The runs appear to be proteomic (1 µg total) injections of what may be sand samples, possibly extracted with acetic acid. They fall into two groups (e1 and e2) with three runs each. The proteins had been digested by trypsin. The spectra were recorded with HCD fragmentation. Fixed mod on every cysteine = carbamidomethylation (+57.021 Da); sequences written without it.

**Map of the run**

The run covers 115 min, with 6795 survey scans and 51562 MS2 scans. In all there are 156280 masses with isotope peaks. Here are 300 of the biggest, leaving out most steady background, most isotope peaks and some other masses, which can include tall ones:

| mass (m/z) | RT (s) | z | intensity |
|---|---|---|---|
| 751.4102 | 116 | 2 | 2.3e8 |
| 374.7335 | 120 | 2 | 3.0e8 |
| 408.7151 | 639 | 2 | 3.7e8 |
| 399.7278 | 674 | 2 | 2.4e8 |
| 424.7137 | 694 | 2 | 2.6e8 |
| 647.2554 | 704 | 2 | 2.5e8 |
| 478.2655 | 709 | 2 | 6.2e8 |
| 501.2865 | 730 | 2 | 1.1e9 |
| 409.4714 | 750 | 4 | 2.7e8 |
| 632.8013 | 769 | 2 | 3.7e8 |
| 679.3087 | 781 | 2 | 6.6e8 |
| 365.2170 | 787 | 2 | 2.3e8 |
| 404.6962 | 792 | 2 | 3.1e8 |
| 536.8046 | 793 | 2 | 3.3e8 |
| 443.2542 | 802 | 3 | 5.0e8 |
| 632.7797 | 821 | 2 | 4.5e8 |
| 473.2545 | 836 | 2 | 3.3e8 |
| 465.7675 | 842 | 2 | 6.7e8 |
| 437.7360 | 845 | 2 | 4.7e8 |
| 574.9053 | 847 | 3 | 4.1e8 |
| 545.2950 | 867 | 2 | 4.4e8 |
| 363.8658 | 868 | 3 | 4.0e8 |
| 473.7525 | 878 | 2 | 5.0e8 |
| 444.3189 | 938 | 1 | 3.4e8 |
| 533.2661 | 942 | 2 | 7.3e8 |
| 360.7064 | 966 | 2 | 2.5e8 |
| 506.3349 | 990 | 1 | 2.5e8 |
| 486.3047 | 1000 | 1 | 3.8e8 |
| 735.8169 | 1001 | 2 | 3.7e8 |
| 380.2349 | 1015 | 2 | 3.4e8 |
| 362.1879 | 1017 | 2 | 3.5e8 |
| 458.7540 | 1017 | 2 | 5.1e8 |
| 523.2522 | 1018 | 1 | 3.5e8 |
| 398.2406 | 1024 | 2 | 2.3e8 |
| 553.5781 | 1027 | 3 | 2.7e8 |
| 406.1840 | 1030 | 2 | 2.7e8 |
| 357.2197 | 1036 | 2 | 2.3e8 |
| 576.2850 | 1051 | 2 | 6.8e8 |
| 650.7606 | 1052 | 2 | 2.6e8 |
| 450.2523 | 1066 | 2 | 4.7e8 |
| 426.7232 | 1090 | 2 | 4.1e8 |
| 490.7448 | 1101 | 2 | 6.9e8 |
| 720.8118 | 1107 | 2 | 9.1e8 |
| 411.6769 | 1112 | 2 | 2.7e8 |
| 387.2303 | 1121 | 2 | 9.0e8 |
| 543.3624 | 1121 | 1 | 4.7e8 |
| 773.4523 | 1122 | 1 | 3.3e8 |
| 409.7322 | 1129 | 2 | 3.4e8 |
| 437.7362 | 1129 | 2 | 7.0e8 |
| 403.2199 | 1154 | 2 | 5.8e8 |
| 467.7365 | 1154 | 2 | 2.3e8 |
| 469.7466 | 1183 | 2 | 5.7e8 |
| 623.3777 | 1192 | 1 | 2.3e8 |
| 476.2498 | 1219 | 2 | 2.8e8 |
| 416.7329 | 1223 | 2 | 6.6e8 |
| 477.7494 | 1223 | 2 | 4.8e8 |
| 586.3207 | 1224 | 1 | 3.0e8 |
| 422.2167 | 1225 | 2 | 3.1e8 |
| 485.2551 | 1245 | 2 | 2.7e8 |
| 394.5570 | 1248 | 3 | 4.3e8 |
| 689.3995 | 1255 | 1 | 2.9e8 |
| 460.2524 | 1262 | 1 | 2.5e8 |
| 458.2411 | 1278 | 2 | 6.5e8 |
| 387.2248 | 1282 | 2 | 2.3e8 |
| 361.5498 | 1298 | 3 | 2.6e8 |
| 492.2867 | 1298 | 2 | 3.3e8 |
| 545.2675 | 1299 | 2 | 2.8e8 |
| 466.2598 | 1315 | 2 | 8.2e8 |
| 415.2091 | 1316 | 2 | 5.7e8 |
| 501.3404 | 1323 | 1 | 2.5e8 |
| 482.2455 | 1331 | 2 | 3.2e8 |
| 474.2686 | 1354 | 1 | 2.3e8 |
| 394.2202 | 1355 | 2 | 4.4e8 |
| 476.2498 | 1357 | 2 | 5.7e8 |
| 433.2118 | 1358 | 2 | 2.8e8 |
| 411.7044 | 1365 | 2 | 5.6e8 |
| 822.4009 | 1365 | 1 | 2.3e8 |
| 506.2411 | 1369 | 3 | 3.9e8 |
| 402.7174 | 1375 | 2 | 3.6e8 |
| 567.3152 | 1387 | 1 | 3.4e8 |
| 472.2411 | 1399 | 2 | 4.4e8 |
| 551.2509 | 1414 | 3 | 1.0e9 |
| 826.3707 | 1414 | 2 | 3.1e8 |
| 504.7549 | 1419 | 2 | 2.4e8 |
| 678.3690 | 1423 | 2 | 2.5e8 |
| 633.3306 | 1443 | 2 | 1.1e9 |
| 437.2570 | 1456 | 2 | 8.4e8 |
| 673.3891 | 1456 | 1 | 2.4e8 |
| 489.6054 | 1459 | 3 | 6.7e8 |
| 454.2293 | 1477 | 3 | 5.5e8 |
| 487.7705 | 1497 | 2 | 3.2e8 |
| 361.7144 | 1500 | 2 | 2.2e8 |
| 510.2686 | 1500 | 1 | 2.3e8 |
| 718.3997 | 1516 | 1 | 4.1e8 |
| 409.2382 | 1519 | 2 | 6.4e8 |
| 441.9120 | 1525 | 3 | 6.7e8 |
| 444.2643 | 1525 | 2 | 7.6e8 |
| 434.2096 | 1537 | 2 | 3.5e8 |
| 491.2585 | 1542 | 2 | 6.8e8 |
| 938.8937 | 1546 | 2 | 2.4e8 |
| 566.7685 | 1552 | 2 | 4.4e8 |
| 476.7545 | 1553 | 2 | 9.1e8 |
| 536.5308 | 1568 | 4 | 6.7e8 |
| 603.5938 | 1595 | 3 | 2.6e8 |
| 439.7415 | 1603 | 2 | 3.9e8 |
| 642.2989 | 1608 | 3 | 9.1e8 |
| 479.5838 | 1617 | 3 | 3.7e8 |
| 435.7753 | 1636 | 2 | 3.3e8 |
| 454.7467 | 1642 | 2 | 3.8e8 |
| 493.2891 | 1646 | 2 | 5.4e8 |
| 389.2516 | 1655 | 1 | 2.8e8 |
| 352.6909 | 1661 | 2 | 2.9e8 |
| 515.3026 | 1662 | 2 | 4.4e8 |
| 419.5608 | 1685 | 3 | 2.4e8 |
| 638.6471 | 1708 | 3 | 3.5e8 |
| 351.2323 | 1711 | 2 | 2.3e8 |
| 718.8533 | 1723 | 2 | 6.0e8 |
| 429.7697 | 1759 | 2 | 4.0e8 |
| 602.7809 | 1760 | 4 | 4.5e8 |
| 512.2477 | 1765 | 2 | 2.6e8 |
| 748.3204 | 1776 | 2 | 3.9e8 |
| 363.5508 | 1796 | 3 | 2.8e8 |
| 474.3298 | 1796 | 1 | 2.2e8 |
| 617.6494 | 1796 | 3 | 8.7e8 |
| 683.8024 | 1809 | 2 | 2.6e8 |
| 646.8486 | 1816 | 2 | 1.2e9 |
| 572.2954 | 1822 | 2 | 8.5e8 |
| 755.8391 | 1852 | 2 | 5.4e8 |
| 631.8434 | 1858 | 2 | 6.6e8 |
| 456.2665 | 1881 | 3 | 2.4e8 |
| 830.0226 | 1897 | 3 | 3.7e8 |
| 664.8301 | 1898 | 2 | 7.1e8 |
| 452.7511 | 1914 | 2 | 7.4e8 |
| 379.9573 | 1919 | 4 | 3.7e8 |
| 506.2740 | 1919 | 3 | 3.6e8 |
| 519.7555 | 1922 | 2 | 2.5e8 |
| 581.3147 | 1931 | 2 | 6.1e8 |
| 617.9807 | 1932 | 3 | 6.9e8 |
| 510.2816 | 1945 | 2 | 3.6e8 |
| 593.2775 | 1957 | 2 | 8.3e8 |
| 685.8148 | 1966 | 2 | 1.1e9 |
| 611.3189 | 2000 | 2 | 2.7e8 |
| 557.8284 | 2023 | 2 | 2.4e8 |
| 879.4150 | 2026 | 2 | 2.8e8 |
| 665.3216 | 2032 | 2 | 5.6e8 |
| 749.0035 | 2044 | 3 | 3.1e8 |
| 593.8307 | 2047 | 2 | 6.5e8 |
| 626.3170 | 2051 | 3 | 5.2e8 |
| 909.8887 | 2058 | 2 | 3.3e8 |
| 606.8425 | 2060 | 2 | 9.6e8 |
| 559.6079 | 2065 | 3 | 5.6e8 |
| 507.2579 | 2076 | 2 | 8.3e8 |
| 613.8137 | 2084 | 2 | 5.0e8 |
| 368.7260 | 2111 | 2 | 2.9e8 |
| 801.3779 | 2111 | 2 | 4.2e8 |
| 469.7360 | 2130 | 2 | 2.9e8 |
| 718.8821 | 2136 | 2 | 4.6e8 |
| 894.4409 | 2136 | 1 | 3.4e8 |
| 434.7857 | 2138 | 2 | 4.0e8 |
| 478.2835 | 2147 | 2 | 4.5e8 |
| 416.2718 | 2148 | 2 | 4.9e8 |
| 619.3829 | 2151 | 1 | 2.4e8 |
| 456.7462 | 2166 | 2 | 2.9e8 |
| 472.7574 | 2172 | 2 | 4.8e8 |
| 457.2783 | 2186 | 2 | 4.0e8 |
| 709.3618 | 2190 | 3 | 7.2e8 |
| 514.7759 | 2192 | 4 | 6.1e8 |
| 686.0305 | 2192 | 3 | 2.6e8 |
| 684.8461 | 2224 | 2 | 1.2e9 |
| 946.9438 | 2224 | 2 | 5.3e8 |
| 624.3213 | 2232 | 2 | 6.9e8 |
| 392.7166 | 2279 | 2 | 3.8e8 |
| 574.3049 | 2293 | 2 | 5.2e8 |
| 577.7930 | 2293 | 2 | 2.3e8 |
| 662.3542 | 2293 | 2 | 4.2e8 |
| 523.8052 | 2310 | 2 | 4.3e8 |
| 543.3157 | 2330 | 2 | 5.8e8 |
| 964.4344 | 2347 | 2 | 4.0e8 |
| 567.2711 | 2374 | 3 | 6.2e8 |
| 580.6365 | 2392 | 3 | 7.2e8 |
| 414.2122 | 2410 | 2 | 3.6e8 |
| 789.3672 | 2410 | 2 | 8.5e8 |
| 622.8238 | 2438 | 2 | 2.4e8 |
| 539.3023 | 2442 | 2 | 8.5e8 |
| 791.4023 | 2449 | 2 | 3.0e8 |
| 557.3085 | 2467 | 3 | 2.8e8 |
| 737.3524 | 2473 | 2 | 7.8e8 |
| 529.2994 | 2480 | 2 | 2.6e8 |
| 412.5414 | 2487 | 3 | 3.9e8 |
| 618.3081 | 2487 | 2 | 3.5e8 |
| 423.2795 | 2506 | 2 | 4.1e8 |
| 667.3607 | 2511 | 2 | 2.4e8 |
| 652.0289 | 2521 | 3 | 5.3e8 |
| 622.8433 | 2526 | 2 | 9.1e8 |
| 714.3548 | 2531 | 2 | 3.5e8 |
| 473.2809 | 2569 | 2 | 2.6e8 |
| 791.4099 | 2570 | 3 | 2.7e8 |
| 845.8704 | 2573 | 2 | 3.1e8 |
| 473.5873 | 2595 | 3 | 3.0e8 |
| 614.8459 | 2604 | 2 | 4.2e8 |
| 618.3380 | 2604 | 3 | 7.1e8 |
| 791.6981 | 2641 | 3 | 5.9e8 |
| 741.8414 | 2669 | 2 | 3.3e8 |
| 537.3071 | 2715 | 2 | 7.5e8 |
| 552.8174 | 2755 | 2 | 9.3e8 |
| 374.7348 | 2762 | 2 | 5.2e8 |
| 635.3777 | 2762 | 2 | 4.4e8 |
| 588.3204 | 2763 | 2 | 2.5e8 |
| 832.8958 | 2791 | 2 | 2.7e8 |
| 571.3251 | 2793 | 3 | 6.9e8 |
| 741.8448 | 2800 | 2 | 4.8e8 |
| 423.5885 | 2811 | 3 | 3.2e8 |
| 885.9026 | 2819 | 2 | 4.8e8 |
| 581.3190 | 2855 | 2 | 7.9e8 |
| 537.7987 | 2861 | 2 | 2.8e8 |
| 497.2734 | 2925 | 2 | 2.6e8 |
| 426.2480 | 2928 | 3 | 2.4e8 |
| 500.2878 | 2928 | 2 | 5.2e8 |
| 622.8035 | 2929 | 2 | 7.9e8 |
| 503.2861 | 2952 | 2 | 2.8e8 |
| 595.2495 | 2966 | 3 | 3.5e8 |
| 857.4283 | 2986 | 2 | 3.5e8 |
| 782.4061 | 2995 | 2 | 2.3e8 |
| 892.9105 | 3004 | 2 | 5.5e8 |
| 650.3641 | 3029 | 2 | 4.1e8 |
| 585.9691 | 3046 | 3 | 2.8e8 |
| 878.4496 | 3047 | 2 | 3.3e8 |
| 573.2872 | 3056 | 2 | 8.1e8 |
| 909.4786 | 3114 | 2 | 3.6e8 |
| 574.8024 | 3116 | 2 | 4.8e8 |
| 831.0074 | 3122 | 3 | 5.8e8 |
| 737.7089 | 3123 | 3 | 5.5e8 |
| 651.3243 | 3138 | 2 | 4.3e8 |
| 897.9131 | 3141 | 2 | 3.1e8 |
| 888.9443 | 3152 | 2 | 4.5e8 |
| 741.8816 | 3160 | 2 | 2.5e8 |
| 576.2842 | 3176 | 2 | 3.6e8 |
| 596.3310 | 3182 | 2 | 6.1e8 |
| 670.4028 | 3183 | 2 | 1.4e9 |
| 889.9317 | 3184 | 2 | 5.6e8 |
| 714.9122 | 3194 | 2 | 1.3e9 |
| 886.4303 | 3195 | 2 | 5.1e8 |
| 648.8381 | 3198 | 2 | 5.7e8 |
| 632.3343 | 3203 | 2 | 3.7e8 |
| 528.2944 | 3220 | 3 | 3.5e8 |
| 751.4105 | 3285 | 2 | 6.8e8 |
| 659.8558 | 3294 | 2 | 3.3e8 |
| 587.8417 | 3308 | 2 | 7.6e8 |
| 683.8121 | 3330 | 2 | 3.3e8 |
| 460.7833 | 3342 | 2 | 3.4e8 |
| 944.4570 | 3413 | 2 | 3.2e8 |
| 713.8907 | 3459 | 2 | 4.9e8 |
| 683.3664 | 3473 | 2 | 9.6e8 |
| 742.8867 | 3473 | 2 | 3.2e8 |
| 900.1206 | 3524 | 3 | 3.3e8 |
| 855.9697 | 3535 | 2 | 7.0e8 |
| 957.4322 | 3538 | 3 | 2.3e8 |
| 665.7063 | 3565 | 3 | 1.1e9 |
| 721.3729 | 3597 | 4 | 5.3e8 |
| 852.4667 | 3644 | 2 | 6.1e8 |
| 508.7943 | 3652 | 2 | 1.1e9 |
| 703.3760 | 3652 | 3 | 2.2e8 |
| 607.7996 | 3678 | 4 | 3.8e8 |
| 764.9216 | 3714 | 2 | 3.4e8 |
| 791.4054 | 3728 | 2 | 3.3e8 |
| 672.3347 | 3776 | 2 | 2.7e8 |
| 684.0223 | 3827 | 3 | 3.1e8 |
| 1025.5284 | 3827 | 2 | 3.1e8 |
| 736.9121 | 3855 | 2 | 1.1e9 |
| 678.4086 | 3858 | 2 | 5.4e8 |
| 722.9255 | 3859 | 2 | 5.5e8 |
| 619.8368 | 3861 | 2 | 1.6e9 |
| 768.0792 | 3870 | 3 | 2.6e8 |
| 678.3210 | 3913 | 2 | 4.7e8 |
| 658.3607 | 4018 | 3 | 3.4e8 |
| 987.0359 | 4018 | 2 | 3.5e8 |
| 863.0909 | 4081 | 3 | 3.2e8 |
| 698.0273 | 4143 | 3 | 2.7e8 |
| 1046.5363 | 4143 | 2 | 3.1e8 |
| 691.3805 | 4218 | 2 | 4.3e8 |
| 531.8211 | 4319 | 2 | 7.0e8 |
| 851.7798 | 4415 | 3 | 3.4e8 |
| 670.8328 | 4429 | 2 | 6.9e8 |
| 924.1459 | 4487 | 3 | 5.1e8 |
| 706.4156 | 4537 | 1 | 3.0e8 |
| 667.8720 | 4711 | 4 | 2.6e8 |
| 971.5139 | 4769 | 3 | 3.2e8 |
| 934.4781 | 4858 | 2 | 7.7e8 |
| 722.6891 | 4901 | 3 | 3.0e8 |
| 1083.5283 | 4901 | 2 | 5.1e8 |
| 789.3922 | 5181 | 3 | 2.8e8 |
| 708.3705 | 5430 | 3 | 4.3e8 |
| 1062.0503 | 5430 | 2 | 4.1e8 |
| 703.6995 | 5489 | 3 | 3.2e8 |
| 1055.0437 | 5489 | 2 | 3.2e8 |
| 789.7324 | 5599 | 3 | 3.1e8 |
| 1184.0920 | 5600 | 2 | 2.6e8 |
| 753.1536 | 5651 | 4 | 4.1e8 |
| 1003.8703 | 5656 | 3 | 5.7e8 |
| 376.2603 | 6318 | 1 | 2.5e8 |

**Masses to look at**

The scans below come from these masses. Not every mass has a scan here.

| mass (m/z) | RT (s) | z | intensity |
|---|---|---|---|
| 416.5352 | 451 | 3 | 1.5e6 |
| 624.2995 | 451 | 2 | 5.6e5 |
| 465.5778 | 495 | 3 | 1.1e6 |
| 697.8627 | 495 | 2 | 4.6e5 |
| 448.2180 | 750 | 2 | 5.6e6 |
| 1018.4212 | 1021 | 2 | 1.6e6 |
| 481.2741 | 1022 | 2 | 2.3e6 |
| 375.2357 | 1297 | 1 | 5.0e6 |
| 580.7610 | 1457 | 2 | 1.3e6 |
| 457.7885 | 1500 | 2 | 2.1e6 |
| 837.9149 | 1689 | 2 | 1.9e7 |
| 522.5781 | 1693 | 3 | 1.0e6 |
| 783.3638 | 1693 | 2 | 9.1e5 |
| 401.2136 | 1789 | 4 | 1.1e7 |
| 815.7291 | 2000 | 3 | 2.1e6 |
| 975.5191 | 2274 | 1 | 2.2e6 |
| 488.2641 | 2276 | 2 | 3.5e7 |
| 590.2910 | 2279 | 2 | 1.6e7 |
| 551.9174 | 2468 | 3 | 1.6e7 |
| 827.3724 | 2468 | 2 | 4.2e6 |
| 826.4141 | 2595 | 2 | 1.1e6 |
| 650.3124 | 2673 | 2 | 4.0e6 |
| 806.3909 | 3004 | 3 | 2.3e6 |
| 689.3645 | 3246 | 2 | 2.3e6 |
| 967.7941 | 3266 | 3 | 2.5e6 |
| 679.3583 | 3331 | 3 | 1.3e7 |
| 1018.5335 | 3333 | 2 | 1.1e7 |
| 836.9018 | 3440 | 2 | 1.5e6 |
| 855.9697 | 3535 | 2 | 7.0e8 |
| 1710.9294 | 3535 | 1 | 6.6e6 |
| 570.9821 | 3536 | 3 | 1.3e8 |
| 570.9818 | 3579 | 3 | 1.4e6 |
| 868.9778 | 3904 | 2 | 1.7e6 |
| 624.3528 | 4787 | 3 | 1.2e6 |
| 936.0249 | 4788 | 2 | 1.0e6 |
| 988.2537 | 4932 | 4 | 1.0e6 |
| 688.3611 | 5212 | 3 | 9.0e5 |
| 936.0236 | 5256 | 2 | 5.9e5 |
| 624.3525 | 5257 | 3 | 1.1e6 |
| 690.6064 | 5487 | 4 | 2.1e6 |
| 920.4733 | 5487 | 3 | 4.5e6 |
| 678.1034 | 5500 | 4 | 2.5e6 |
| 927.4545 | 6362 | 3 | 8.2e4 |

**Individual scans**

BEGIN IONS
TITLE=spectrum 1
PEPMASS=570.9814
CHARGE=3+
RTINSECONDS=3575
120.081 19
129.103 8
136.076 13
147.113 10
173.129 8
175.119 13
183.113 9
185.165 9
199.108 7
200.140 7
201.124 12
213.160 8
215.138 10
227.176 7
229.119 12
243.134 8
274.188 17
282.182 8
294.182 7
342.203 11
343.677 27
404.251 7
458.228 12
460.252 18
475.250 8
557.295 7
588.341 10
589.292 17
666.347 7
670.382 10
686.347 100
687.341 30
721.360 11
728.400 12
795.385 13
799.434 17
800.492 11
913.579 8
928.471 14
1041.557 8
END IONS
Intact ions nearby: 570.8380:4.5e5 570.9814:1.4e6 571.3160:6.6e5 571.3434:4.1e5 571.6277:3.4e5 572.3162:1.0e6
Possible sequences:
* LGESAIVIELPEGEVR [almost certain, 98%]
Fragment assignments:
y(1)	175.12
int IV-28	185.17
int EV-28	201.12
int IV	213.16
int IE-28	215.14
int EV	229.12
int IE	243.13
y(2)	274.19
int VIE	342.20
y(6)^2+	343.68
b(5)	458.23
y(4)	460.25
y(5)	589.29
b(7)	670.38
y(6)	686.35
y(7)	799.43
y(8)	928.47
y(9)	1041.56

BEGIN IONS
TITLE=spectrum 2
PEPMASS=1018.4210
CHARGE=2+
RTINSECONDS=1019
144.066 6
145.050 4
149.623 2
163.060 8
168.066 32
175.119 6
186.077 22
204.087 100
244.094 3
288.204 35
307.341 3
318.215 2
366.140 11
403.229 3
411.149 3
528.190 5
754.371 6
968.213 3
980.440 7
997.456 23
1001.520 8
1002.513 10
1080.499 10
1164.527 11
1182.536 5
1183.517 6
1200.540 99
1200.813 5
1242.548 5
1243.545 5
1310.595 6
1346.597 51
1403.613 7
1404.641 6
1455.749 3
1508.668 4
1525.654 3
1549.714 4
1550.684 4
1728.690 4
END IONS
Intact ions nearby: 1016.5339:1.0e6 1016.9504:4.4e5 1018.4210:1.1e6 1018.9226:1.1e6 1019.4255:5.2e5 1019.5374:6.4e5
Possible sequences: unknown

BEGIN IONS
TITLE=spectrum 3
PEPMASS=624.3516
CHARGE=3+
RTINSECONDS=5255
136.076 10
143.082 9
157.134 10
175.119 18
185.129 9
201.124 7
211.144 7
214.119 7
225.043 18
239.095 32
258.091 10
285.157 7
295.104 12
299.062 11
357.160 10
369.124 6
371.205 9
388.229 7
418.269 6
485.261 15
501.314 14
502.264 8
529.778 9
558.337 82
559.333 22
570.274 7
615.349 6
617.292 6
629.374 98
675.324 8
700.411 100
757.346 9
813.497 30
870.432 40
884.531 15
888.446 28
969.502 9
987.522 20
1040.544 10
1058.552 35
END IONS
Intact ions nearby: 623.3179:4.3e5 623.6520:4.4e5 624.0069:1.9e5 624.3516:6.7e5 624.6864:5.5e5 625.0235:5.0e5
Possible sequences:
* IPSFGIDGTVALAAGLNVR [almost certain, 99%]
Fragment assignments:
int AA	143.08
int AL-28	157.13
y(1)	175.12
int AL	185.13
int TV	201.12
b(2)	211.14
int NV	214.12
int GLN	285.16
y(3)-17	371.21
y(3)	388.23
y(4)	501.31
b(5)	502.26
y(5)	558.34
b(6)	615.35
int PSFGID	617.29
y(6)	629.37
y(7)	700.41
y(8)	813.50
b(9)-18	870.43
y(9)	884.53
b(9)	888.45
b(10)-18	969.50
b(10)	987.52
b(11)-18	1040.54
b(11)	1058.55

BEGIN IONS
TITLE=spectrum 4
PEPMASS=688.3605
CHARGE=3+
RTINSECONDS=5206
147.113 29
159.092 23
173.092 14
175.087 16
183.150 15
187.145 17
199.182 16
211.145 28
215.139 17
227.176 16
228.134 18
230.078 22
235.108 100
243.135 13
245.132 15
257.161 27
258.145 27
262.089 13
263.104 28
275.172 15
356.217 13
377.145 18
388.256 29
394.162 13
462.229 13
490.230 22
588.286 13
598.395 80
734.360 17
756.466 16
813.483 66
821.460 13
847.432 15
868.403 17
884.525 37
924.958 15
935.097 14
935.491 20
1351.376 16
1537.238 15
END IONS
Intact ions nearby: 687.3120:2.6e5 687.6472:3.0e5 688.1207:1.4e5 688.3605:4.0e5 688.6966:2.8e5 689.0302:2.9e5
Possible sequences:
* DFGGLMLLATCAGSAPLLQK [almost certain, 99%]
Fragment assignments:
y(1)	147.11
int AT	173.09
int PL-28	183.15
int LL-28	199.18
int PL	211.15
int LL	227.18
int GGL	228.13
a(2)	235.11
int LM	245.13
y(2)-18	257.16
y(2)-17	258.15
b(2)	263.10
y(2)	275.17
b(4)	377.15
y(3)	388.26
b(5)	490.23
y(5)	598.40
b(7)	734.36
y(7)	756.47
y(8)	813.48
b(8)	847.43
y(9)	884.53

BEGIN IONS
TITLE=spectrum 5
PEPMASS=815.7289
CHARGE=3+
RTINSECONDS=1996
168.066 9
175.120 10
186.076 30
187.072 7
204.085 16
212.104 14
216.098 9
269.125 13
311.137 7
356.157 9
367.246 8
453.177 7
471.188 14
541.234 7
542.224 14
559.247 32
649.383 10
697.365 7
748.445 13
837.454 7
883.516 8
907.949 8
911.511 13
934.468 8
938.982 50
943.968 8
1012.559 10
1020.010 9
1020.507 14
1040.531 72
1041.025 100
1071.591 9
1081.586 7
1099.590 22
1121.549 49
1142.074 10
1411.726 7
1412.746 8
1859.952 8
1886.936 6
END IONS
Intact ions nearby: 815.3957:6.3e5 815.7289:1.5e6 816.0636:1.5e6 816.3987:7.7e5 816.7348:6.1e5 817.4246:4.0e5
Possible sequences: unassigned

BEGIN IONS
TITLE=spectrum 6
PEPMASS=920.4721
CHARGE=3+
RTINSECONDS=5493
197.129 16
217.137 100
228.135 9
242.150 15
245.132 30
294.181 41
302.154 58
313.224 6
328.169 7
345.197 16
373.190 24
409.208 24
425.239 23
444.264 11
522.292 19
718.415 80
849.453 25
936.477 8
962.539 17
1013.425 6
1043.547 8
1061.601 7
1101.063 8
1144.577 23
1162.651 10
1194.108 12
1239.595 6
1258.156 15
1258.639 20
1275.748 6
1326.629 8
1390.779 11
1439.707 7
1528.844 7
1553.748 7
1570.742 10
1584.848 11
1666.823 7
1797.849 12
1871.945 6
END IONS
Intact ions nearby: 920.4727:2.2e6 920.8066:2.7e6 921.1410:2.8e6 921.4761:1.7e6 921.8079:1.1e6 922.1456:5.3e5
Possible sequences:
* MLGAVSDTLTDAGHDLTVLMPVIDFK [almost certain, 99%]
Fragment assignments:
int PV	197.13
a(2)	217.14
int GAV	228.14
int LGA	242.15
b(2)	245.13
y(2)	294.18
b(3)	302.15
int MPV	328.17
a(4)	345.20
b(4)	373.19
y(3)	409.21
int PVID	425.24
y(4)	522.29
y(6)	718.42
y(7)	849.45
y(17)^2+	936.48
y(8)	962.54
y(19)^2+	1043.55
y(9)	1061.60
y(20)^2+	1101.06
y(21)^2+	1144.58
y(10)	1162.65
y(22)^2+	1194.11
y(11)	1275.75
y(12)	1390.78
y(14)	1584.85
y(17)	1871.95

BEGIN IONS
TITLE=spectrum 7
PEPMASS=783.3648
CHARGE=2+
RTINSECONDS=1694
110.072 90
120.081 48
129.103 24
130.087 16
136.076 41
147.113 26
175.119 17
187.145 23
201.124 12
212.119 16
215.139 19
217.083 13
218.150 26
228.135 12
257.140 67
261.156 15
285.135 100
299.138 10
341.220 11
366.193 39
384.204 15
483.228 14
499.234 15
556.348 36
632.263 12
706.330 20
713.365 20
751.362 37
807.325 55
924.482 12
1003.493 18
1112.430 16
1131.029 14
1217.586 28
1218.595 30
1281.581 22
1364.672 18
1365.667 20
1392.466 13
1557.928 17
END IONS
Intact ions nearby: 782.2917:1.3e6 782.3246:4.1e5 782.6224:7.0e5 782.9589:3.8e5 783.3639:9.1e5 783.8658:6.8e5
Possible sequences:
* HFVDTIM[Oxidation]TEEEAK [almost certain, 99%]
Fragment assignments:
imm(H)	110.07
imm(F)	120.08
y(1)-18	129.10
y(1)-17	130.09
y(1)	147.11
int TI-28	187.15
y(2)-17	201.12
int TI	215.14
int DT	217.08
y(2)	218.15
a(2)	257.14
b(2)	285.14
b(3)-18	366.19
b(3)	384.20
b(4)	499.23
y(6)	706.33
b(6)	713.37
parent-64^2+	751.36
y(9)-64	1003.49
y(11)-64	1217.59
y(11)-64 iso1	1218.60
y(11)	1281.58

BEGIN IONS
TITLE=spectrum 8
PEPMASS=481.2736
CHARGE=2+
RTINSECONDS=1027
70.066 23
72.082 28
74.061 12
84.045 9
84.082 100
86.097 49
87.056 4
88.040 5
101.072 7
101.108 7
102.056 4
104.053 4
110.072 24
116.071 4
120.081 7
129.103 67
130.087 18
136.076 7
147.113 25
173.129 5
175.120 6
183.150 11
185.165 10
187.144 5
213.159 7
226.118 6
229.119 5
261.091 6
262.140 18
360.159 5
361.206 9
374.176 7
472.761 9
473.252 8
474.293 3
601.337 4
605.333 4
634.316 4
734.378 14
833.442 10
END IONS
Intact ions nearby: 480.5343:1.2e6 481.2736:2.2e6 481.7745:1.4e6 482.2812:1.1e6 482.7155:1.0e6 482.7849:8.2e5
Possible sequences:
* KVEMLVDK [almost certain, 99%]
Fragment assignments:
imm(V)	72.08
imm(E-18)	84.05
imm(K-17)	84.08
imm(L/I)	86.10
imm(D)	88.04
a(1)	101.11
imm(E)	102.06
imm(M)	104.05
y(1)-18	129.10
y(1)-17	130.09
y(1)	147.11
y(2)	262.14
int VEM	360.16
y(3)	361.21
int EML	374.18
parent-17^2+	472.76
y(4)	474.29
b(5)	601.34
y(5)	605.33
y(6)	734.38
y(7)	833.44

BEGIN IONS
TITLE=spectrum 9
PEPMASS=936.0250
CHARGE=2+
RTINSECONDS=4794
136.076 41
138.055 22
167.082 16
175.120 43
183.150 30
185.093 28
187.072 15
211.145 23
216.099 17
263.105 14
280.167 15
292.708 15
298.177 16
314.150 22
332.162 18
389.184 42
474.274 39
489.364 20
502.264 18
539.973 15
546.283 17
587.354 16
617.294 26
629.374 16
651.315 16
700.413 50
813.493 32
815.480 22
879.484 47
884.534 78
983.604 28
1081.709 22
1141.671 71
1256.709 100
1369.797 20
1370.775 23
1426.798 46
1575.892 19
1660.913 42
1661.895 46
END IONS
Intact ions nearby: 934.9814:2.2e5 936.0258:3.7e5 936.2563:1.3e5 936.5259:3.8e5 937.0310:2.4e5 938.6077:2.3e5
The same neutral mass as scan 3, in a different charge state, but 8 min earlier. Recurring here: that scan's b(2), b(5), y(1), y(6), y(7), y(8) and y(9).
Possible sequences:
* IPSFGIDGTVALAAGLNVR [almost certain, 99%]
Fragment assignments:
int PS-18	167.08
y(1)	175.12
a(2)	183.15
int PS	185.09
b(2)	211.15
b(3)-18	280.17
b(3)	298.18
int PSF-18	314.15
int PSF	332.16
int PSFG	389.18
a(5)	474.27
b(5)	502.26
int PSFGID	617.29
y(6)	629.37
y(7)	700.41
y(8)	813.49
y(18)^2+	879.48
y(9)	884.53
y(10)	983.60
y(12)	1141.67
y(13)	1256.71
y(14)	1369.80
y(15)	1426.80
y(17)	1660.91

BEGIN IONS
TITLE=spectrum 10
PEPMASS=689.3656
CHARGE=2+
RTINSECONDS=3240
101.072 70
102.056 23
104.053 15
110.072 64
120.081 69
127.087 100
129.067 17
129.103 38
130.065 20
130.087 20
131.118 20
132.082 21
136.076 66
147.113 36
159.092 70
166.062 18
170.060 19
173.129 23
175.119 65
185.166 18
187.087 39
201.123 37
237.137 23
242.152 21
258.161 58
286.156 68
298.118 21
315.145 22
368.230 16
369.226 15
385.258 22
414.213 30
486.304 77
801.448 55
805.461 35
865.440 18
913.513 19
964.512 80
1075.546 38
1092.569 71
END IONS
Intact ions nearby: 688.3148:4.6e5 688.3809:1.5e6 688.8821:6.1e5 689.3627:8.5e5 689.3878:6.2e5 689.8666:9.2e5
Possible sequences:
* VWQYLSDTPLR [almost certain, 99%]
Fragment assignments:
imm(Q)	101.07
imm(Y)	136.08
imm(W)	159.09
int LS-28	173.13
y(1)	175.12
int LS	201.12
a(2)	258.16
b(2)	286.16
int WQ	315.15
y(3)-17	368.23
y(3)	385.26
b(3)	414.21
y(4)	486.30
y(7)	801.45
y(8)	964.51
y(9)-17	1075.55
y(9)	1092.57

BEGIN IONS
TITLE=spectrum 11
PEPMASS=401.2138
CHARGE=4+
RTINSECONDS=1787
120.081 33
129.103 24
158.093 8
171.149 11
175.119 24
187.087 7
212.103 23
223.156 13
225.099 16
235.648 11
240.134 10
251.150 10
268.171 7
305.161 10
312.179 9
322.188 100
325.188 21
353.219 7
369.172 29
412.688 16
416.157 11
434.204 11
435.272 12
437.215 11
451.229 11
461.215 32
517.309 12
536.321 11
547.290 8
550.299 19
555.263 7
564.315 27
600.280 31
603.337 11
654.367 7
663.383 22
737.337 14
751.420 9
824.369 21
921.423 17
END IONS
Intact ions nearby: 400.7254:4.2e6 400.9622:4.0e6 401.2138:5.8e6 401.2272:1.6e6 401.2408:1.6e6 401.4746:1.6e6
Possible sequences: unknown

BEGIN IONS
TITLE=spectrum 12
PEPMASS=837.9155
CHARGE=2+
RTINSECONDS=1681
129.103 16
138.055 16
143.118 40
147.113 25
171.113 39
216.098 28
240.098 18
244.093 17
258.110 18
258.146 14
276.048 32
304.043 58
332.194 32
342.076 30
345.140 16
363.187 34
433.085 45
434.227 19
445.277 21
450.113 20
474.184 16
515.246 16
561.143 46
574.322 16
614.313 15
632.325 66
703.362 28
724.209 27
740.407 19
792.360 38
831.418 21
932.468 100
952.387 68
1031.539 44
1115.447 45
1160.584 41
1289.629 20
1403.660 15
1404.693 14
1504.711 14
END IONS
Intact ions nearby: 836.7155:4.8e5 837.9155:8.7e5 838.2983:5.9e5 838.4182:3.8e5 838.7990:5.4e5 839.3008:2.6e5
Possible sequences:
* AVTNEEVTQEELGGAK [almost certain, 99%]
Fragment assignments:
y(1)-18	129.10
a(2)	143.12
y(1)	147.11
b(2)	171.11
int TN	216.10
int QE-18	240.10
int NE	244.09
int QE	258.11
y(3)-17	258.15
y(4)	332.19
int TNE	345.14
y(5)	445.28
int TNEE	474.18
b(5)	515.25
y(6)	574.32
y(7)	703.36
y(8)	831.42
y(9)	932.47
y(10)	1031.54
y(11)	1160.58
y(12)	1289.63
y(13)	1403.66
y(14)	1504.71

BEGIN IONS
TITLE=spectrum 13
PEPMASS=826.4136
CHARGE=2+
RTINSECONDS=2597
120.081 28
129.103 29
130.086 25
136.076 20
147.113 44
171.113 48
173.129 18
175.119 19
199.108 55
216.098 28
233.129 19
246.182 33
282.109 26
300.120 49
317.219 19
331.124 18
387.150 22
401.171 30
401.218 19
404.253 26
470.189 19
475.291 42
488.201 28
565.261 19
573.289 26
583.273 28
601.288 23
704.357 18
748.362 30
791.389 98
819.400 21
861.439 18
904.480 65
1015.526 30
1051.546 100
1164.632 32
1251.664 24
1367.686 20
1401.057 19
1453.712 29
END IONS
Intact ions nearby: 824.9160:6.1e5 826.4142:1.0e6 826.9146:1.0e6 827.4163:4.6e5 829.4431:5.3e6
Possible sequences:
* TPSDSLFISNDASAVK [almost certain, 99%]
Fragment assignments:
imm(F)	120.08
y(1)-18	129.10
y(1)-17	130.09
y(1)	147.11
a(2)	171.11
b(2)	199.11
y(2)	246.18
int PSD-18	282.11
int PSD	300.12
y(3)	317.22
int PSDS	387.15
b(4)	401.17
y(4)	404.25
b(5)-18	470.19
y(5)	475.29
b(5)	488.20
y(6)-17	573.29
b(6)-18	583.27
b(6)	601.29
y(7)	704.36
b(7)	748.36
y(8)	791.39
b(8)	861.44
y(9)	904.48
y(10)	1051.55
y(11)	1164.63
y(12)	1251.66
y(14)	1453.71

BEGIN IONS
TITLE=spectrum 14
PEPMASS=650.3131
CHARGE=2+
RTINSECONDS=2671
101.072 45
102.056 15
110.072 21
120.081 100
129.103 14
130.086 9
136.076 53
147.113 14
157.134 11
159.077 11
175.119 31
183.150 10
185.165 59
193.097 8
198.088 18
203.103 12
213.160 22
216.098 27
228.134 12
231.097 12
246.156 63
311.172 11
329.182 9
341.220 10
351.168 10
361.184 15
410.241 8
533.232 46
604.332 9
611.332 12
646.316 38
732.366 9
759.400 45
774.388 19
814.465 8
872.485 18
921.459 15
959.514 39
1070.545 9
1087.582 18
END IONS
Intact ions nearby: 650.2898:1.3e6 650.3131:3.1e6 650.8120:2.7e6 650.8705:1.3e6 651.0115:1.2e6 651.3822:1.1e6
Possible sequences:
* TGGYFYGEHLR [almost certain, 99%]
Fragment assignments:
imm(E)	102.06
imm(H)	110.07
imm(F)	120.08
imm(Y)	136.08
b(2)	159.08
y(1)	175.12
b(3)-18	198.09
b(3)	216.10
y(5)	611.33
y(6)	774.39
y(7)	921.46

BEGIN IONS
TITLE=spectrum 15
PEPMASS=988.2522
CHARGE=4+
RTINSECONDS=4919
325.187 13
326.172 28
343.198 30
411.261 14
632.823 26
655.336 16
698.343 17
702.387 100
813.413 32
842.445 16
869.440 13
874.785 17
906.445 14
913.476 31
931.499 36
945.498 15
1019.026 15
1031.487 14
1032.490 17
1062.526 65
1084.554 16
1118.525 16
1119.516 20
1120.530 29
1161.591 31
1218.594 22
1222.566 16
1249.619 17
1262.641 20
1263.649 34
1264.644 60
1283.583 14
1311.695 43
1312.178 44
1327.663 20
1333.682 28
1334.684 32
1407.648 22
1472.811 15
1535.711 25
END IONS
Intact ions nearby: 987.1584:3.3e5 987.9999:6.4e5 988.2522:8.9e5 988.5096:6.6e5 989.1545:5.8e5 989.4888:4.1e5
Possible sequences:
* QTLISSGVAEDNLQTHFASSISAASVATVMTQPLDVMK with an M+2 precursor [about even, 50%]
* QTLISSGVAEDN[Deamidated]LQTHFASSISAASVATVMTQPLDVMK with an M+1 precursor [less likely, 5%]
Fragment assignments (top candidate):
b(3)-18	325.19
b(3)-17	326.17
b(3)	343.20
y(6)	702.39
y(7)-17	813.41
y(8)-18	913.48
y(8)	931.50
y(9)	1062.53
y(10)	1161.59
b(25)-18^2+	1249.62
y(11)	1262.64
y(11) iso1	1263.65
y(11) iso2	1264.64
y(12)	1333.68
b(27)-18^2+	1334.68

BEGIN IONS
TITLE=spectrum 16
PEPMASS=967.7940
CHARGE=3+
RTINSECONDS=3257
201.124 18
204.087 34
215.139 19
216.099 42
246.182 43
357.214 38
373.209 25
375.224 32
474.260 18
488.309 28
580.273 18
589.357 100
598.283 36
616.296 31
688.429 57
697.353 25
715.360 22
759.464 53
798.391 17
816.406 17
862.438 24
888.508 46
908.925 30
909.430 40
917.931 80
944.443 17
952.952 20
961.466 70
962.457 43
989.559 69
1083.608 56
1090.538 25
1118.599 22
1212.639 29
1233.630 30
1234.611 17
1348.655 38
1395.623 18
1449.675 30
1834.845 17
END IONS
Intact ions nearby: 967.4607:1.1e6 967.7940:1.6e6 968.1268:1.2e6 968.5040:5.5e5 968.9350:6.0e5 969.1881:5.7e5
Possible sequences:
* GDIGSSVVTYSPSSNTDDETEAVTLEVK with an M+1 precursor [almost certain, 99%]
Fragment assignments:
int VT	201.12
int TL	215.14
int NT	216.10
y(2)	246.18
y(3)-18	357.21
int SSVV	373.21
y(3)	375.22
y(4)	488.31
y(5)	589.36
b(7)-18	598.28
b(7)	616.30
y(6)	688.43
b(8)-18	697.35
b(8)	715.36
y(7)	759.46
b(9)-18	798.39
b(9)	816.41
y(8)	888.51
y(17)-18^2+	908.93
y(17)-17^2+	909.43
y(17)^2+	917.93
y(18)-17^2+	952.95
y(18)^2+	961.47
y(9)	989.56
y(10)	1118.60
y(11)	1233.63
y(12)	1348.66
y(13)	1449.68
y(17)	1834.85

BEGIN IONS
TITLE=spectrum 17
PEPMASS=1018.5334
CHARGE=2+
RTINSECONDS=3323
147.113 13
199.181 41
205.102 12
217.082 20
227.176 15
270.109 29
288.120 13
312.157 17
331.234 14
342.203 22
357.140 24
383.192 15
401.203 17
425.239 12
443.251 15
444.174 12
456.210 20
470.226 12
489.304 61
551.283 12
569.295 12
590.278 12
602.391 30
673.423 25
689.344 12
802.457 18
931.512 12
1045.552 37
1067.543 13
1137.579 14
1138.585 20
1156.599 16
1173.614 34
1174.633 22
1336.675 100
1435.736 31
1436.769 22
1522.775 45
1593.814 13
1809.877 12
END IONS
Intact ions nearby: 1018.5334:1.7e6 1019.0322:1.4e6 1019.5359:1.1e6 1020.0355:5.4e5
Possible sequences:
* LIDTASVYQNEEAIGTAIK [almost certain, 99%]
Fragment assignments:
y(1)	147.11
a(2)	199.18
int DT	217.08
b(2)	227.18
int DTA-18	270.11
int DTA	288.12
y(3)	331.23
b(3)	342.20
int IDTA	401.20
b(4)-18	425.24
b(4)	443.25
int NEEA	444.17
y(5)	489.30
y(6)	602.39
y(7)	673.42
y(9)	931.51
y(10)	1045.55
y(11)	1173.61
y(12)	1336.68
y(13)	1435.74
y(14)	1522.78
y(15)	1593.81
y(17)	1809.88

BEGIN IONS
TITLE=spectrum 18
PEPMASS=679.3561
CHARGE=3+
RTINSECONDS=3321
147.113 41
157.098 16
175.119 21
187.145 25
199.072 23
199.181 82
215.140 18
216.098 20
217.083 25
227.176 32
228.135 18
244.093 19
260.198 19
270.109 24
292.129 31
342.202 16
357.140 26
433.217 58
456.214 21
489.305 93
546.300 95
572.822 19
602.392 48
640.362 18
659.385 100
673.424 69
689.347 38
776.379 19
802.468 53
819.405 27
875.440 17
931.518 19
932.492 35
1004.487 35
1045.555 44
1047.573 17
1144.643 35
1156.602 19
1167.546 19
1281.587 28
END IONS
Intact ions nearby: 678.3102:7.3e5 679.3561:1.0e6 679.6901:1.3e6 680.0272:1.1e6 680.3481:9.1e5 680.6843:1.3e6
Same neutral mass as scan 17, at another charge and at about the same time. Recurring here: scan 17's b(2), b(3), y(1), y(5), y(6), y(7), y(9) and y(10).
Possible sequences:
* LIDTASVYQNEEAIGTAIK [almost certain, 99%]
Fragment assignments:
y(1)	147.11
a(2)	199.18
b(2)	227.18
y(2)	260.20
b(3)	342.20
y(5)	489.31
y(6)	602.39
y(7)	673.42
y(8)	802.47
y(9)	931.52
y(10)	1045.56

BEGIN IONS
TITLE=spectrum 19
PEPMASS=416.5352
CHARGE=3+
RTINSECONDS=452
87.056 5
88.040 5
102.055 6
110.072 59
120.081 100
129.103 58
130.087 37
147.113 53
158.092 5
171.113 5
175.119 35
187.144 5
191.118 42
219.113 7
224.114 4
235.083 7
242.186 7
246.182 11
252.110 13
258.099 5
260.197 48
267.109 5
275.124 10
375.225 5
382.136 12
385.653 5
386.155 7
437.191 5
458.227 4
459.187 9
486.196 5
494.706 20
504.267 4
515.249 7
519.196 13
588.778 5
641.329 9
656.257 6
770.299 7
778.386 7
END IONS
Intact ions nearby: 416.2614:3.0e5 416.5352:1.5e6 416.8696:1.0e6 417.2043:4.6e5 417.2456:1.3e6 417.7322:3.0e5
Possible sequences:
* AFNHHHEDLK [almost certain, 99%]
Fragment assignments:
imm(N)	87.06
imm(D)	88.04
imm(E)	102.06
imm(H)	110.07
imm(F)	120.08
y(1)-18	129.10
y(1)-17	130.09
y(1)	147.11
a(2)	191.12
b(2)	219.11
int NH-28	224.11
y(2)-18	242.19
int NH	252.11
y(2)	260.20
int HE	267.11
int HH	275.12
y(3)	375.23
int HED	382.14
b(7)^2+	437.19
y(7)^2+	458.23
b(8)-17^2+	486.20
b(8)^2+	494.71
y(4)	504.27
y(8)^2+	515.25
int HHED	519.20
y(9)^2+	588.78
y(5)	641.33
y(6)	778.39

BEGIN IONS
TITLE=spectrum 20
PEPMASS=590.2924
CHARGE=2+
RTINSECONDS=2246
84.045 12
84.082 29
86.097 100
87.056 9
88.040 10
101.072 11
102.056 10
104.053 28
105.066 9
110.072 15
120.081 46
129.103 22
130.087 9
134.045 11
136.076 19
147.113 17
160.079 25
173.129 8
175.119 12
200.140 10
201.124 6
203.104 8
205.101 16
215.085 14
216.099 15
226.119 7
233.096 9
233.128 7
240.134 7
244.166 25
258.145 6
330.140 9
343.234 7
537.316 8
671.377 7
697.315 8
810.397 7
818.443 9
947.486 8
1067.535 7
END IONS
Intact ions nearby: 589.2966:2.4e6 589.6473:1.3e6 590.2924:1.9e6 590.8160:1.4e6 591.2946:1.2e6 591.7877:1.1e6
Possible sequences:
* MTEFADQLPK [almost certain, 99%]
Fragment assignments:
imm(E-18)	84.05
imm(K-17)	84.08
imm(L/I)	86.10
imm(D)	88.04
imm(Q)	101.07
imm(E)	102.06
imm(M)	104.05
imm(F)	120.08
y(1)-18	129.10
y(1)-17	130.09
y(1)	147.11
a(2)	205.10
b(2)-18	215.09
b(2)	233.10
y(2)	244.17
y(6)	671.38
y(7)	818.44
y(8)	947.49

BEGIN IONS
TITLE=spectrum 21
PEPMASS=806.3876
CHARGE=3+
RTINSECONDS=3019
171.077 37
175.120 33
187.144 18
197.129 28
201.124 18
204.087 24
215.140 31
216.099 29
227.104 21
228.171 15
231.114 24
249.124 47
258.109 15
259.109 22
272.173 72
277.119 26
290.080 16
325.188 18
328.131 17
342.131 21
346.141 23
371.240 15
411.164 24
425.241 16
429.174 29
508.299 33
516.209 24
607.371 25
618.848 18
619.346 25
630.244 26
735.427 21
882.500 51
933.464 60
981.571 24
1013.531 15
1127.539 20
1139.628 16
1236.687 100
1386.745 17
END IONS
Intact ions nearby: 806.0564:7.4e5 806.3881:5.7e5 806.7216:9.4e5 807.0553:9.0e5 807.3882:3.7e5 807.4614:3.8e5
Possible sequences:
* EFSTSPEDSSNPGTVFQVHVPR [almost certain, 99%]
Fragment assignments:
y(1)	175.12
int VP	197.13
int TV	201.12
int PE	227.10
a(2)	249.12
b(2)-18	259.11
y(2)	272.17
b(2)	277.12
int PED	342.13
b(3)-18	346.14
y(3)	371.24
y(4)	508.30
y(5)	607.37
y(11)^2+	618.85
y(11)^2+ iso1	619.35
int PEDSSN	630.24
y(6)	735.43
y(7)	882.50
y(17)^2+	933.46
y(8)	981.57
y(10)	1139.63
y(11)	1236.69

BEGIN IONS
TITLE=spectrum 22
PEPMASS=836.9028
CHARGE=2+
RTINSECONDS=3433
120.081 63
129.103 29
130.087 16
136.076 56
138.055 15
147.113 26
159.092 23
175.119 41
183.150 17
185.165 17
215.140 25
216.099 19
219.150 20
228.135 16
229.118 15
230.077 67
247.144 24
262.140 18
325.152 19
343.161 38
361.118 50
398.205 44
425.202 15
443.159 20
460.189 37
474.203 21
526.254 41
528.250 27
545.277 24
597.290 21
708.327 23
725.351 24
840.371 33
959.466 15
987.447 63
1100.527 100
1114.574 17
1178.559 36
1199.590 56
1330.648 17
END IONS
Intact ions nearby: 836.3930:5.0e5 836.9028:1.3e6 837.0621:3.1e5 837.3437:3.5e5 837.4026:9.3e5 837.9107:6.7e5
Possible sequences:
* LN[Deamidated]NMVLFDQATYDK [more likely than not, 80%]
* LNN[Deamidated]MVLFDQATYDK [less likely, 20%]
Fragment assignments (top candidate):
imm(F)	120.08
y(1)-18	129.10
y(1)-17	130.09
imm(Y)	136.08
y(1)	147.11
b(2)	229.12
int N[Deamidated]N	230.08
y(2)	262.14
b(3)-18	325.15
b(3)	343.16
int N[Deamidated]NM	361.12
y(3)	425.20
int N[Deamidated]NMV	460.19
b(4)	474.20
y(4)	526.25
y(5)	597.29
y(6)-17	708.33
y(6)	725.35
y(7)	840.37
y(8)	987.45
y(9)	1100.53
y(10)	1199.59
y(11)	1330.65

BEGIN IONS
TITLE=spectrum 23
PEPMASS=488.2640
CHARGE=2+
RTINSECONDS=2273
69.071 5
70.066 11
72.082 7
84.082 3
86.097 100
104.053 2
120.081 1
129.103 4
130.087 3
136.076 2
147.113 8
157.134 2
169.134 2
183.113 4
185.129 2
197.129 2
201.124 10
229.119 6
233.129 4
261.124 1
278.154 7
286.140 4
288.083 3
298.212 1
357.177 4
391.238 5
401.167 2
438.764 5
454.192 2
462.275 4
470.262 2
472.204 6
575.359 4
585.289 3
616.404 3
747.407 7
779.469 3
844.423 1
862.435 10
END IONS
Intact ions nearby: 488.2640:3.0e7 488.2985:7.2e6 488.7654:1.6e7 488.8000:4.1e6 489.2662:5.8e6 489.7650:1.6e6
Possible sequences:
* IDGDLALMK [almost certain, 99%]
Fragment assignments:
imm(K-17)	84.08
imm(L/I)	86.10
imm(M)	104.05
y(1)-18	129.10
y(1)-17	130.09
y(1)	147.11
int LA-28	157.13
int LA	185.13
a(2)	201.12
b(2)	229.12
y(2)-17	261.12
y(2)	278.15
b(3)	286.14
int DGD	288.08
int LAL	298.21
int GDLA	357.18
y(3)	391.24
b(4)	401.17
y(4)	462.28
y(5)	575.36
b(6)	585.29
y(7)	747.41
y(8)-18	844.42
y(8)	862.44

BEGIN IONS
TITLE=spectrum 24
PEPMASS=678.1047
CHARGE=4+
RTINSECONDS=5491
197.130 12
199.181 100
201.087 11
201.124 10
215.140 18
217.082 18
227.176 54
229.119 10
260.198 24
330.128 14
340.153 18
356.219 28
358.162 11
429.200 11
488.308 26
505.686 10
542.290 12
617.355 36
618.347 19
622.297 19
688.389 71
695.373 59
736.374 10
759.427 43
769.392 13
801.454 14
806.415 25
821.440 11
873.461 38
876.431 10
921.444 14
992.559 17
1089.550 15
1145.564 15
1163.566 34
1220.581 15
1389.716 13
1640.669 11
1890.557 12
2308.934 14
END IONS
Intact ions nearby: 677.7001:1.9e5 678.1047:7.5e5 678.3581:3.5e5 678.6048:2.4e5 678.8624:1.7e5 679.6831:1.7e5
Possible sequences:
* LIELDAIQHQLDVMSENAAEEVLK with an M+1 precursor [highly likely, 90%]
Fragment assignments:
a(2)	199.18
int AE	201.09
int LD-28	201.12
int SE	217.08
b(2)	227.18
int LD	229.12
y(2)	260.20
int AEE	330.13
int ELD-18	340.15
b(3)	356.22
int ELD	358.16
int ELDA	429.20
y(4)	488.31
y(5)	617.36
y(6)	688.39
b(12)^2+	695.37
y(7)	759.43
y(8)	873.46
y(10)	1089.55
y(11)	1220.58

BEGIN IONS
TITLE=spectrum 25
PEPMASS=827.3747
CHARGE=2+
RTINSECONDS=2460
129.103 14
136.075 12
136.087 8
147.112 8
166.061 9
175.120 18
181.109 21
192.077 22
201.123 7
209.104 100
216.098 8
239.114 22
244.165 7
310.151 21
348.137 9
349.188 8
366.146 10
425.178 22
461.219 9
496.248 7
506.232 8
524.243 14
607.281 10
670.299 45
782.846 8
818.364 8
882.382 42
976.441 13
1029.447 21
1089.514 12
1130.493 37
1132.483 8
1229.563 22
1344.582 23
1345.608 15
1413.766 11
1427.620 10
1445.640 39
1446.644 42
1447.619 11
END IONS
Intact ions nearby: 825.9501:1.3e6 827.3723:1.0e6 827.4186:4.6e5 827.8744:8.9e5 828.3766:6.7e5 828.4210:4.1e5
Possible sequences:
* AHTDVTFPDMSNYR [almost certain, 99%]
Fragment assignments:
imm(Y)	136.08
y(1)	175.12
a(2)	181.11
int VT	201.12
b(2)	209.10
int HT	239.11
b(3)	310.15
b(4)	425.18
a(5)	496.25
b(5)-18	506.23
b(5)	524.24
b(6)-18	607.28
y(5)	670.30
y(13)-18^2+	782.85
parent-18^2+	818.36
y(7)	882.38
y(8)	1029.45
y(9)	1130.49
y(10)	1229.56
y(11)	1344.58
y(12)-18	1427.62
y(12)	1445.64
y(12) iso1	1446.64

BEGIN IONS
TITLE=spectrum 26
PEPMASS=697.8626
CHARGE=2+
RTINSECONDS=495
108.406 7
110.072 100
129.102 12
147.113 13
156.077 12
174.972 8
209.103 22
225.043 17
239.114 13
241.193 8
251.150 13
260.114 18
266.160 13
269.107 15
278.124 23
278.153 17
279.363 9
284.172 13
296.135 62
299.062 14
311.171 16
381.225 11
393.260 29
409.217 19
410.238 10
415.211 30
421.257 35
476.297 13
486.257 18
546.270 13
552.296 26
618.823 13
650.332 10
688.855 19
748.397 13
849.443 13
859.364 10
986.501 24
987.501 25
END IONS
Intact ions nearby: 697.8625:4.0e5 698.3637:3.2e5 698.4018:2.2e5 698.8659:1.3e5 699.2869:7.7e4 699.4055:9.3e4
Possible sequences:
* ASHLHTVYTTHK [almost certain, 99%]
Fragment assignments:
imm(H)	110.07
y(1)-18	129.10
y(1)	147.11
int HT	239.11
int HL	251.15
y(2)-18	266.16
b(3)-18	278.12
y(2)	284.17
b(3)	296.14
a(4)	381.23
b(4)	409.22
b(5)	546.27
y(10)^2+	618.82
parent-18^2+	688.86
y(6)	748.40
y(7)	849.44
y(8)	986.50
y(8) iso1	987.50

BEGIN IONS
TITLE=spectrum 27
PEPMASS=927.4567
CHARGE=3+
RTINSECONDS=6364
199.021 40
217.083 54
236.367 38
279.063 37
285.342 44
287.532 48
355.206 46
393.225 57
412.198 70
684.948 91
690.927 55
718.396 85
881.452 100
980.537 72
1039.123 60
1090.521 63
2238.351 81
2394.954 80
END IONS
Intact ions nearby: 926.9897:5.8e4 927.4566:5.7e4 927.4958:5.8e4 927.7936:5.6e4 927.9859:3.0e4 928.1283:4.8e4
Possible sequences: unknown

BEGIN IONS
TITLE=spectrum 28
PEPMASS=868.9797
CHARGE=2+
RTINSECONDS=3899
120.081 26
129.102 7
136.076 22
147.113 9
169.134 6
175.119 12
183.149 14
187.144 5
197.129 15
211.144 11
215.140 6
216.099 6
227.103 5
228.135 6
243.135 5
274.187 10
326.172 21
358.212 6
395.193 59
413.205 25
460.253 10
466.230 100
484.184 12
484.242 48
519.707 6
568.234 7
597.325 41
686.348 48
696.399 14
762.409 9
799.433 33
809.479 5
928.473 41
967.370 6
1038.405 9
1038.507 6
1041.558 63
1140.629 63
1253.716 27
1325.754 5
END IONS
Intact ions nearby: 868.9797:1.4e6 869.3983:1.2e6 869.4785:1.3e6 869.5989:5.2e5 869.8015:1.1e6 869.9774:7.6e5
Against scan 1, this peptide measures about 26.02 Da heavier. Shared peaks include that scan's y(1), y(2), y(4), y(6), y(7), y(8) and y(9). Moved by the same mass: that scan's b(5) to 484.24, b(7) to 696.40.
Possible sequences:
* [Delta:H(2)C(2)]-LGESAIVIELPEGEVR [highly likely, 90%]
Fragment assignments:
a(2)	169.13
y(1)	175.12
int LP-28	183.15
b(2)	197.13
int LP	211.14
int IE-28	215.14
int PE	227.10
int IE	243.14
y(2)	274.19
b(3)	326.17
b(4)-18	395.19
b(4)	413.21
y(4)	460.25
b(5)-18	466.23
b(5)	484.24
b(6)	597.33
y(6)	686.35
b(7)	696.40
y(14)-17^2+	762.41
y(7)	799.43
b(8)	809.48
y(8)	928.47
y(9)	1041.56
y(10)	1140.63
y(11)	1253.72

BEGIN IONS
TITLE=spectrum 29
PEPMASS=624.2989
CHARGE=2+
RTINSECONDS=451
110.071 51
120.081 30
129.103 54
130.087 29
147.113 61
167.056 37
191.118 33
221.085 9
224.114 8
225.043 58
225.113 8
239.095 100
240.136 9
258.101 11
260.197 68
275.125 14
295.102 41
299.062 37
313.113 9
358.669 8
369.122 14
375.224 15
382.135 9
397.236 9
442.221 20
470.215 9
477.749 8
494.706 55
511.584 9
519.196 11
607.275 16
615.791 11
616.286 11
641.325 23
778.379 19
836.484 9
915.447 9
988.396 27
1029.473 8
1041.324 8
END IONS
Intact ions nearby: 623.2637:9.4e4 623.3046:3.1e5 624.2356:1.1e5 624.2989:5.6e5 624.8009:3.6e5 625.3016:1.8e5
Same neutral mass as scan 19, at another charge and at about the same time. The peaks in common include scan 19's b(8)^2+, y(1), y(2), y(3), y(5) and y(6).
Possible sequences:
* AFNHHHEDLK [almost certain, 99%]
Fragment assignments:
imm(H)	110.07
imm(F)	120.08
y(1)-18	129.10
y(1)-17	130.09
y(1)	147.11
a(2)	191.12
y(2)	260.20
int HH	275.13
y(3)	375.22
int HED	382.14
a(4)	442.22
b(4)	470.22
b(8)^2+	494.71
int HHED	519.20
b(5)	607.28
parent-17^2+	615.79
y(5)	641.33
y(6)	778.38
y(7)	915.45
b(8)	988.40

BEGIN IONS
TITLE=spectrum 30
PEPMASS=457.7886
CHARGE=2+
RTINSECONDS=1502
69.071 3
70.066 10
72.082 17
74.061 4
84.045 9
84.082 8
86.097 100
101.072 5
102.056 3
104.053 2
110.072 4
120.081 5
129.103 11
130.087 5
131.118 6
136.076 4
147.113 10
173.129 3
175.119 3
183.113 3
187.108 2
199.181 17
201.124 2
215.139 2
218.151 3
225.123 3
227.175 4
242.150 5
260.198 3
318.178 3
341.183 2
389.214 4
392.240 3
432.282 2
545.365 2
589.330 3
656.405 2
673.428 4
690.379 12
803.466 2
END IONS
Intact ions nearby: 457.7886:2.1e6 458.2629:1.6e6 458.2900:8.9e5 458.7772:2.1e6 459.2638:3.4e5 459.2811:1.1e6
Possible sequences:
* IQQLTLAK [almost certain, 99%]
Fragment assignments:
imm(T)	74.06
imm(Q-17)	84.05
imm(K-17)	84.08
imm(L/I)	86.10
imm(Q)	101.07
y(1)-18	129.10
y(1)-17	130.09
y(1)	147.11
y(2)-17	201.12
int LT	215.14
y(2)	218.15
b(2)-17	225.12
b(2)	242.15
y(7)-18^2+	392.24
y(4)	432.28
y(5)	545.37
y(6)-17	656.41
y(6)	673.43
Probably mixed in: LLTSLAGNK, charge 2, m/z 458.78; its peaks: b(2) 227.18, y(3) 318.18, y(4) 389.21, y(6) 589.33, y(7) 690.38, y(8) 803.47

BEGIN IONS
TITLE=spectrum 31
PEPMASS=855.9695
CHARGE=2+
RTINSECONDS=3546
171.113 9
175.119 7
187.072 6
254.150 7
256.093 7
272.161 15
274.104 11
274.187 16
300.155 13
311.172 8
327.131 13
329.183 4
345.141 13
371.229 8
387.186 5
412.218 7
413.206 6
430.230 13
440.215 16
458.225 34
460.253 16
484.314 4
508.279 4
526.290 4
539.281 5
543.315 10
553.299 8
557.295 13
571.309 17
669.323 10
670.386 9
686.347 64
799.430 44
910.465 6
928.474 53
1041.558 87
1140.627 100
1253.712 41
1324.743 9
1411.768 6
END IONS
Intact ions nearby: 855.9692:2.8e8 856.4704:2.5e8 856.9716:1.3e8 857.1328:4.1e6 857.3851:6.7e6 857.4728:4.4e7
Same neutral mass as scan 1, in a different charge state and at about the same time. Shared peaks include scan 1's b(5), y(1), y(2), y(4), y(6), y(7), y(8) and y(9).
Possible sequences:
* LGESAIVIELPEGEVR [almost certain, 99%]
Fragment assignments:
b(2)	171.11
y(1)	175.12
int GE	187.07
int GES-18	256.09
a(3)	272.16
int GES	274.10
y(2)	274.19
b(3)	300.16
int GESA	345.14
int SAIV	371.23
b(4)	387.19
a(5)	430.23
b(5)-18	440.22
b(5)	458.23
y(4)	460.25
a(6)	543.32
b(6)-18	553.30
b(6)	571.31
y(6)-17	669.32
y(6)	686.35
y(7)	799.43
y(8)-18	910.47
y(8)	928.47
y(9)	1041.56
y(10)	1140.63
y(11)	1253.71
y(12)	1324.74
y(13)	1411.77

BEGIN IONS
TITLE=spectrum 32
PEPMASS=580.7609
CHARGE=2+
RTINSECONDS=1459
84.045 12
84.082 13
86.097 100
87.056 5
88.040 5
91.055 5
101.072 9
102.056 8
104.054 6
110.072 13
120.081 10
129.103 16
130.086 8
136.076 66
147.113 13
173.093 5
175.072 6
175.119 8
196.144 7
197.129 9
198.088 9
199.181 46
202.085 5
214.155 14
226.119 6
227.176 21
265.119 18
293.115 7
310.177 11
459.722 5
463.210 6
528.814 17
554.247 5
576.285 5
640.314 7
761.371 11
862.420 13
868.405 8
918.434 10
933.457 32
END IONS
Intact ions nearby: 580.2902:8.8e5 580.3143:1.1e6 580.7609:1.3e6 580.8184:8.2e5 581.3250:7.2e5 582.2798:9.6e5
Possible sequences:
* YENSIEDYK [almost certain, 99%]
Fragment assignments:
imm(E-18)	84.05
imm(K-17)	84.08
imm(L/I)	86.10
imm(N)	87.06
imm(D)	88.04
imm(E)	102.06
y(1)-18	129.10
y(1)-17	130.09
imm(Y)	136.08
y(1)	147.11
a(2)	265.12
b(2)	293.12
y(2)	310.18
y(4)	554.25
y(7)	868.41
Probably mixed in: LIATGQLQCR, charge 2, m/z 580.32; its peaks: y(1) 175.12, b(2) 227.18, y(3) 463.21, y(6) 761.37, y(7) 862.42, y(8) 933.46

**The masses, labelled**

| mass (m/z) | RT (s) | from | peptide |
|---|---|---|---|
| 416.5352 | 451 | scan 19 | AFNHHHEDLK |
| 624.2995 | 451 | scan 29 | AFNHHHEDLK |
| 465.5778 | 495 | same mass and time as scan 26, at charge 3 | ASHLHTVYTTHK |
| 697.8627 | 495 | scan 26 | ASHLHTVYTTHK |
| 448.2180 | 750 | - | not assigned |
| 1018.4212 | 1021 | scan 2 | not assigned |
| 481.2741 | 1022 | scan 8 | KVEMLVDK |
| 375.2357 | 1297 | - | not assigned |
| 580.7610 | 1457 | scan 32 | YENSIEDYK |
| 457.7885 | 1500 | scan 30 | IQQLTLAK |
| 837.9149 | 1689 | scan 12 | AVTNEEVTQEELGGAK |
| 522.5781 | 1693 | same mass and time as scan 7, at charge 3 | HFVDTIM[Oxidation]TEEEAK |
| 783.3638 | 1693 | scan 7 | HFVDTIM[Oxidation]TEEEAK |
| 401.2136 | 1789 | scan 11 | not assigned |
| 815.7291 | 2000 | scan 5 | not assigned |
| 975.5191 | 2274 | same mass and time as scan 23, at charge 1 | IDGDLALMK |
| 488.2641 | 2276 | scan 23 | IDGDLALMK |
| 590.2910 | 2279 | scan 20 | MTEFADQLPK |
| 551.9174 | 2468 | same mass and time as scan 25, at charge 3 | AHTDVTFPDMSNYR |
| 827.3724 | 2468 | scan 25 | AHTDVTFPDMSNYR |
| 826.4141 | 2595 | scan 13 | TPSDSLFISNDASAVK |
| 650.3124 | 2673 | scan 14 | TGGYFYGEHLR |
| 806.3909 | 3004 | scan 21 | EFSTSPEDSSNPGTVFQVHVPR |
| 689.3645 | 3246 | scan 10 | VWQYLSDTPLR |
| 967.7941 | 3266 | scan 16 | GDIGSSVVTYSPSSNTDDETEAVTLEVK with an M+1 precursor |
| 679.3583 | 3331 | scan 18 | LIDTASVYQNEEAIGTAIK |
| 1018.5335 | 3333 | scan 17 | LIDTASVYQNEEAIGTAIK |
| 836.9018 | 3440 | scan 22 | LN[Deamidated]NMVLFDQATYDK (site uncertain) |
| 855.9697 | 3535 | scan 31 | LGESAIVIELPEGEVR |
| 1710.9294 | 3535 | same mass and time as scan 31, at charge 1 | LGESAIVIELPEGEVR |
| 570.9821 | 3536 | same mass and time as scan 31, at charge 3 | LGESAIVIELPEGEVR |
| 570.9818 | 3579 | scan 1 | LGESAIVIELPEGEVR |
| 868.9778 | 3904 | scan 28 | [Delta:H(2)C(2)]-LGESAIVIELPEGEVR |
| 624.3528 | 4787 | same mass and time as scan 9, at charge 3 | IPSFGIDGTVALAAGLNVR |
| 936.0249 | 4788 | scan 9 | IPSFGIDGTVALAAGLNVR |
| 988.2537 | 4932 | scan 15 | QTLISSGVAEDNLQTHFASSISAASVATVMTQPLDVMK with an M+2 precursor (uncertain) |
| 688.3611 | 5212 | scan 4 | DFGGLMLLATCAGSAPLLQK |
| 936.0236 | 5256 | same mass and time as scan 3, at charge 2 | IPSFGIDGTVALAAGLNVR |
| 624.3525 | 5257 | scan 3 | IPSFGIDGTVALAAGLNVR |
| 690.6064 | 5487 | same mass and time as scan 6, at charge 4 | MLGAVSDTLTDAGHDLTVLMPVIDFK |
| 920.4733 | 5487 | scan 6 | MLGAVSDTLTDAGHDLTVLMPVIDFK |
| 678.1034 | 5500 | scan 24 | LIELDAIQHQLDVMSENAAEEVLK with an M+1 precursor |
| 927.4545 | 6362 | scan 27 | not assigned |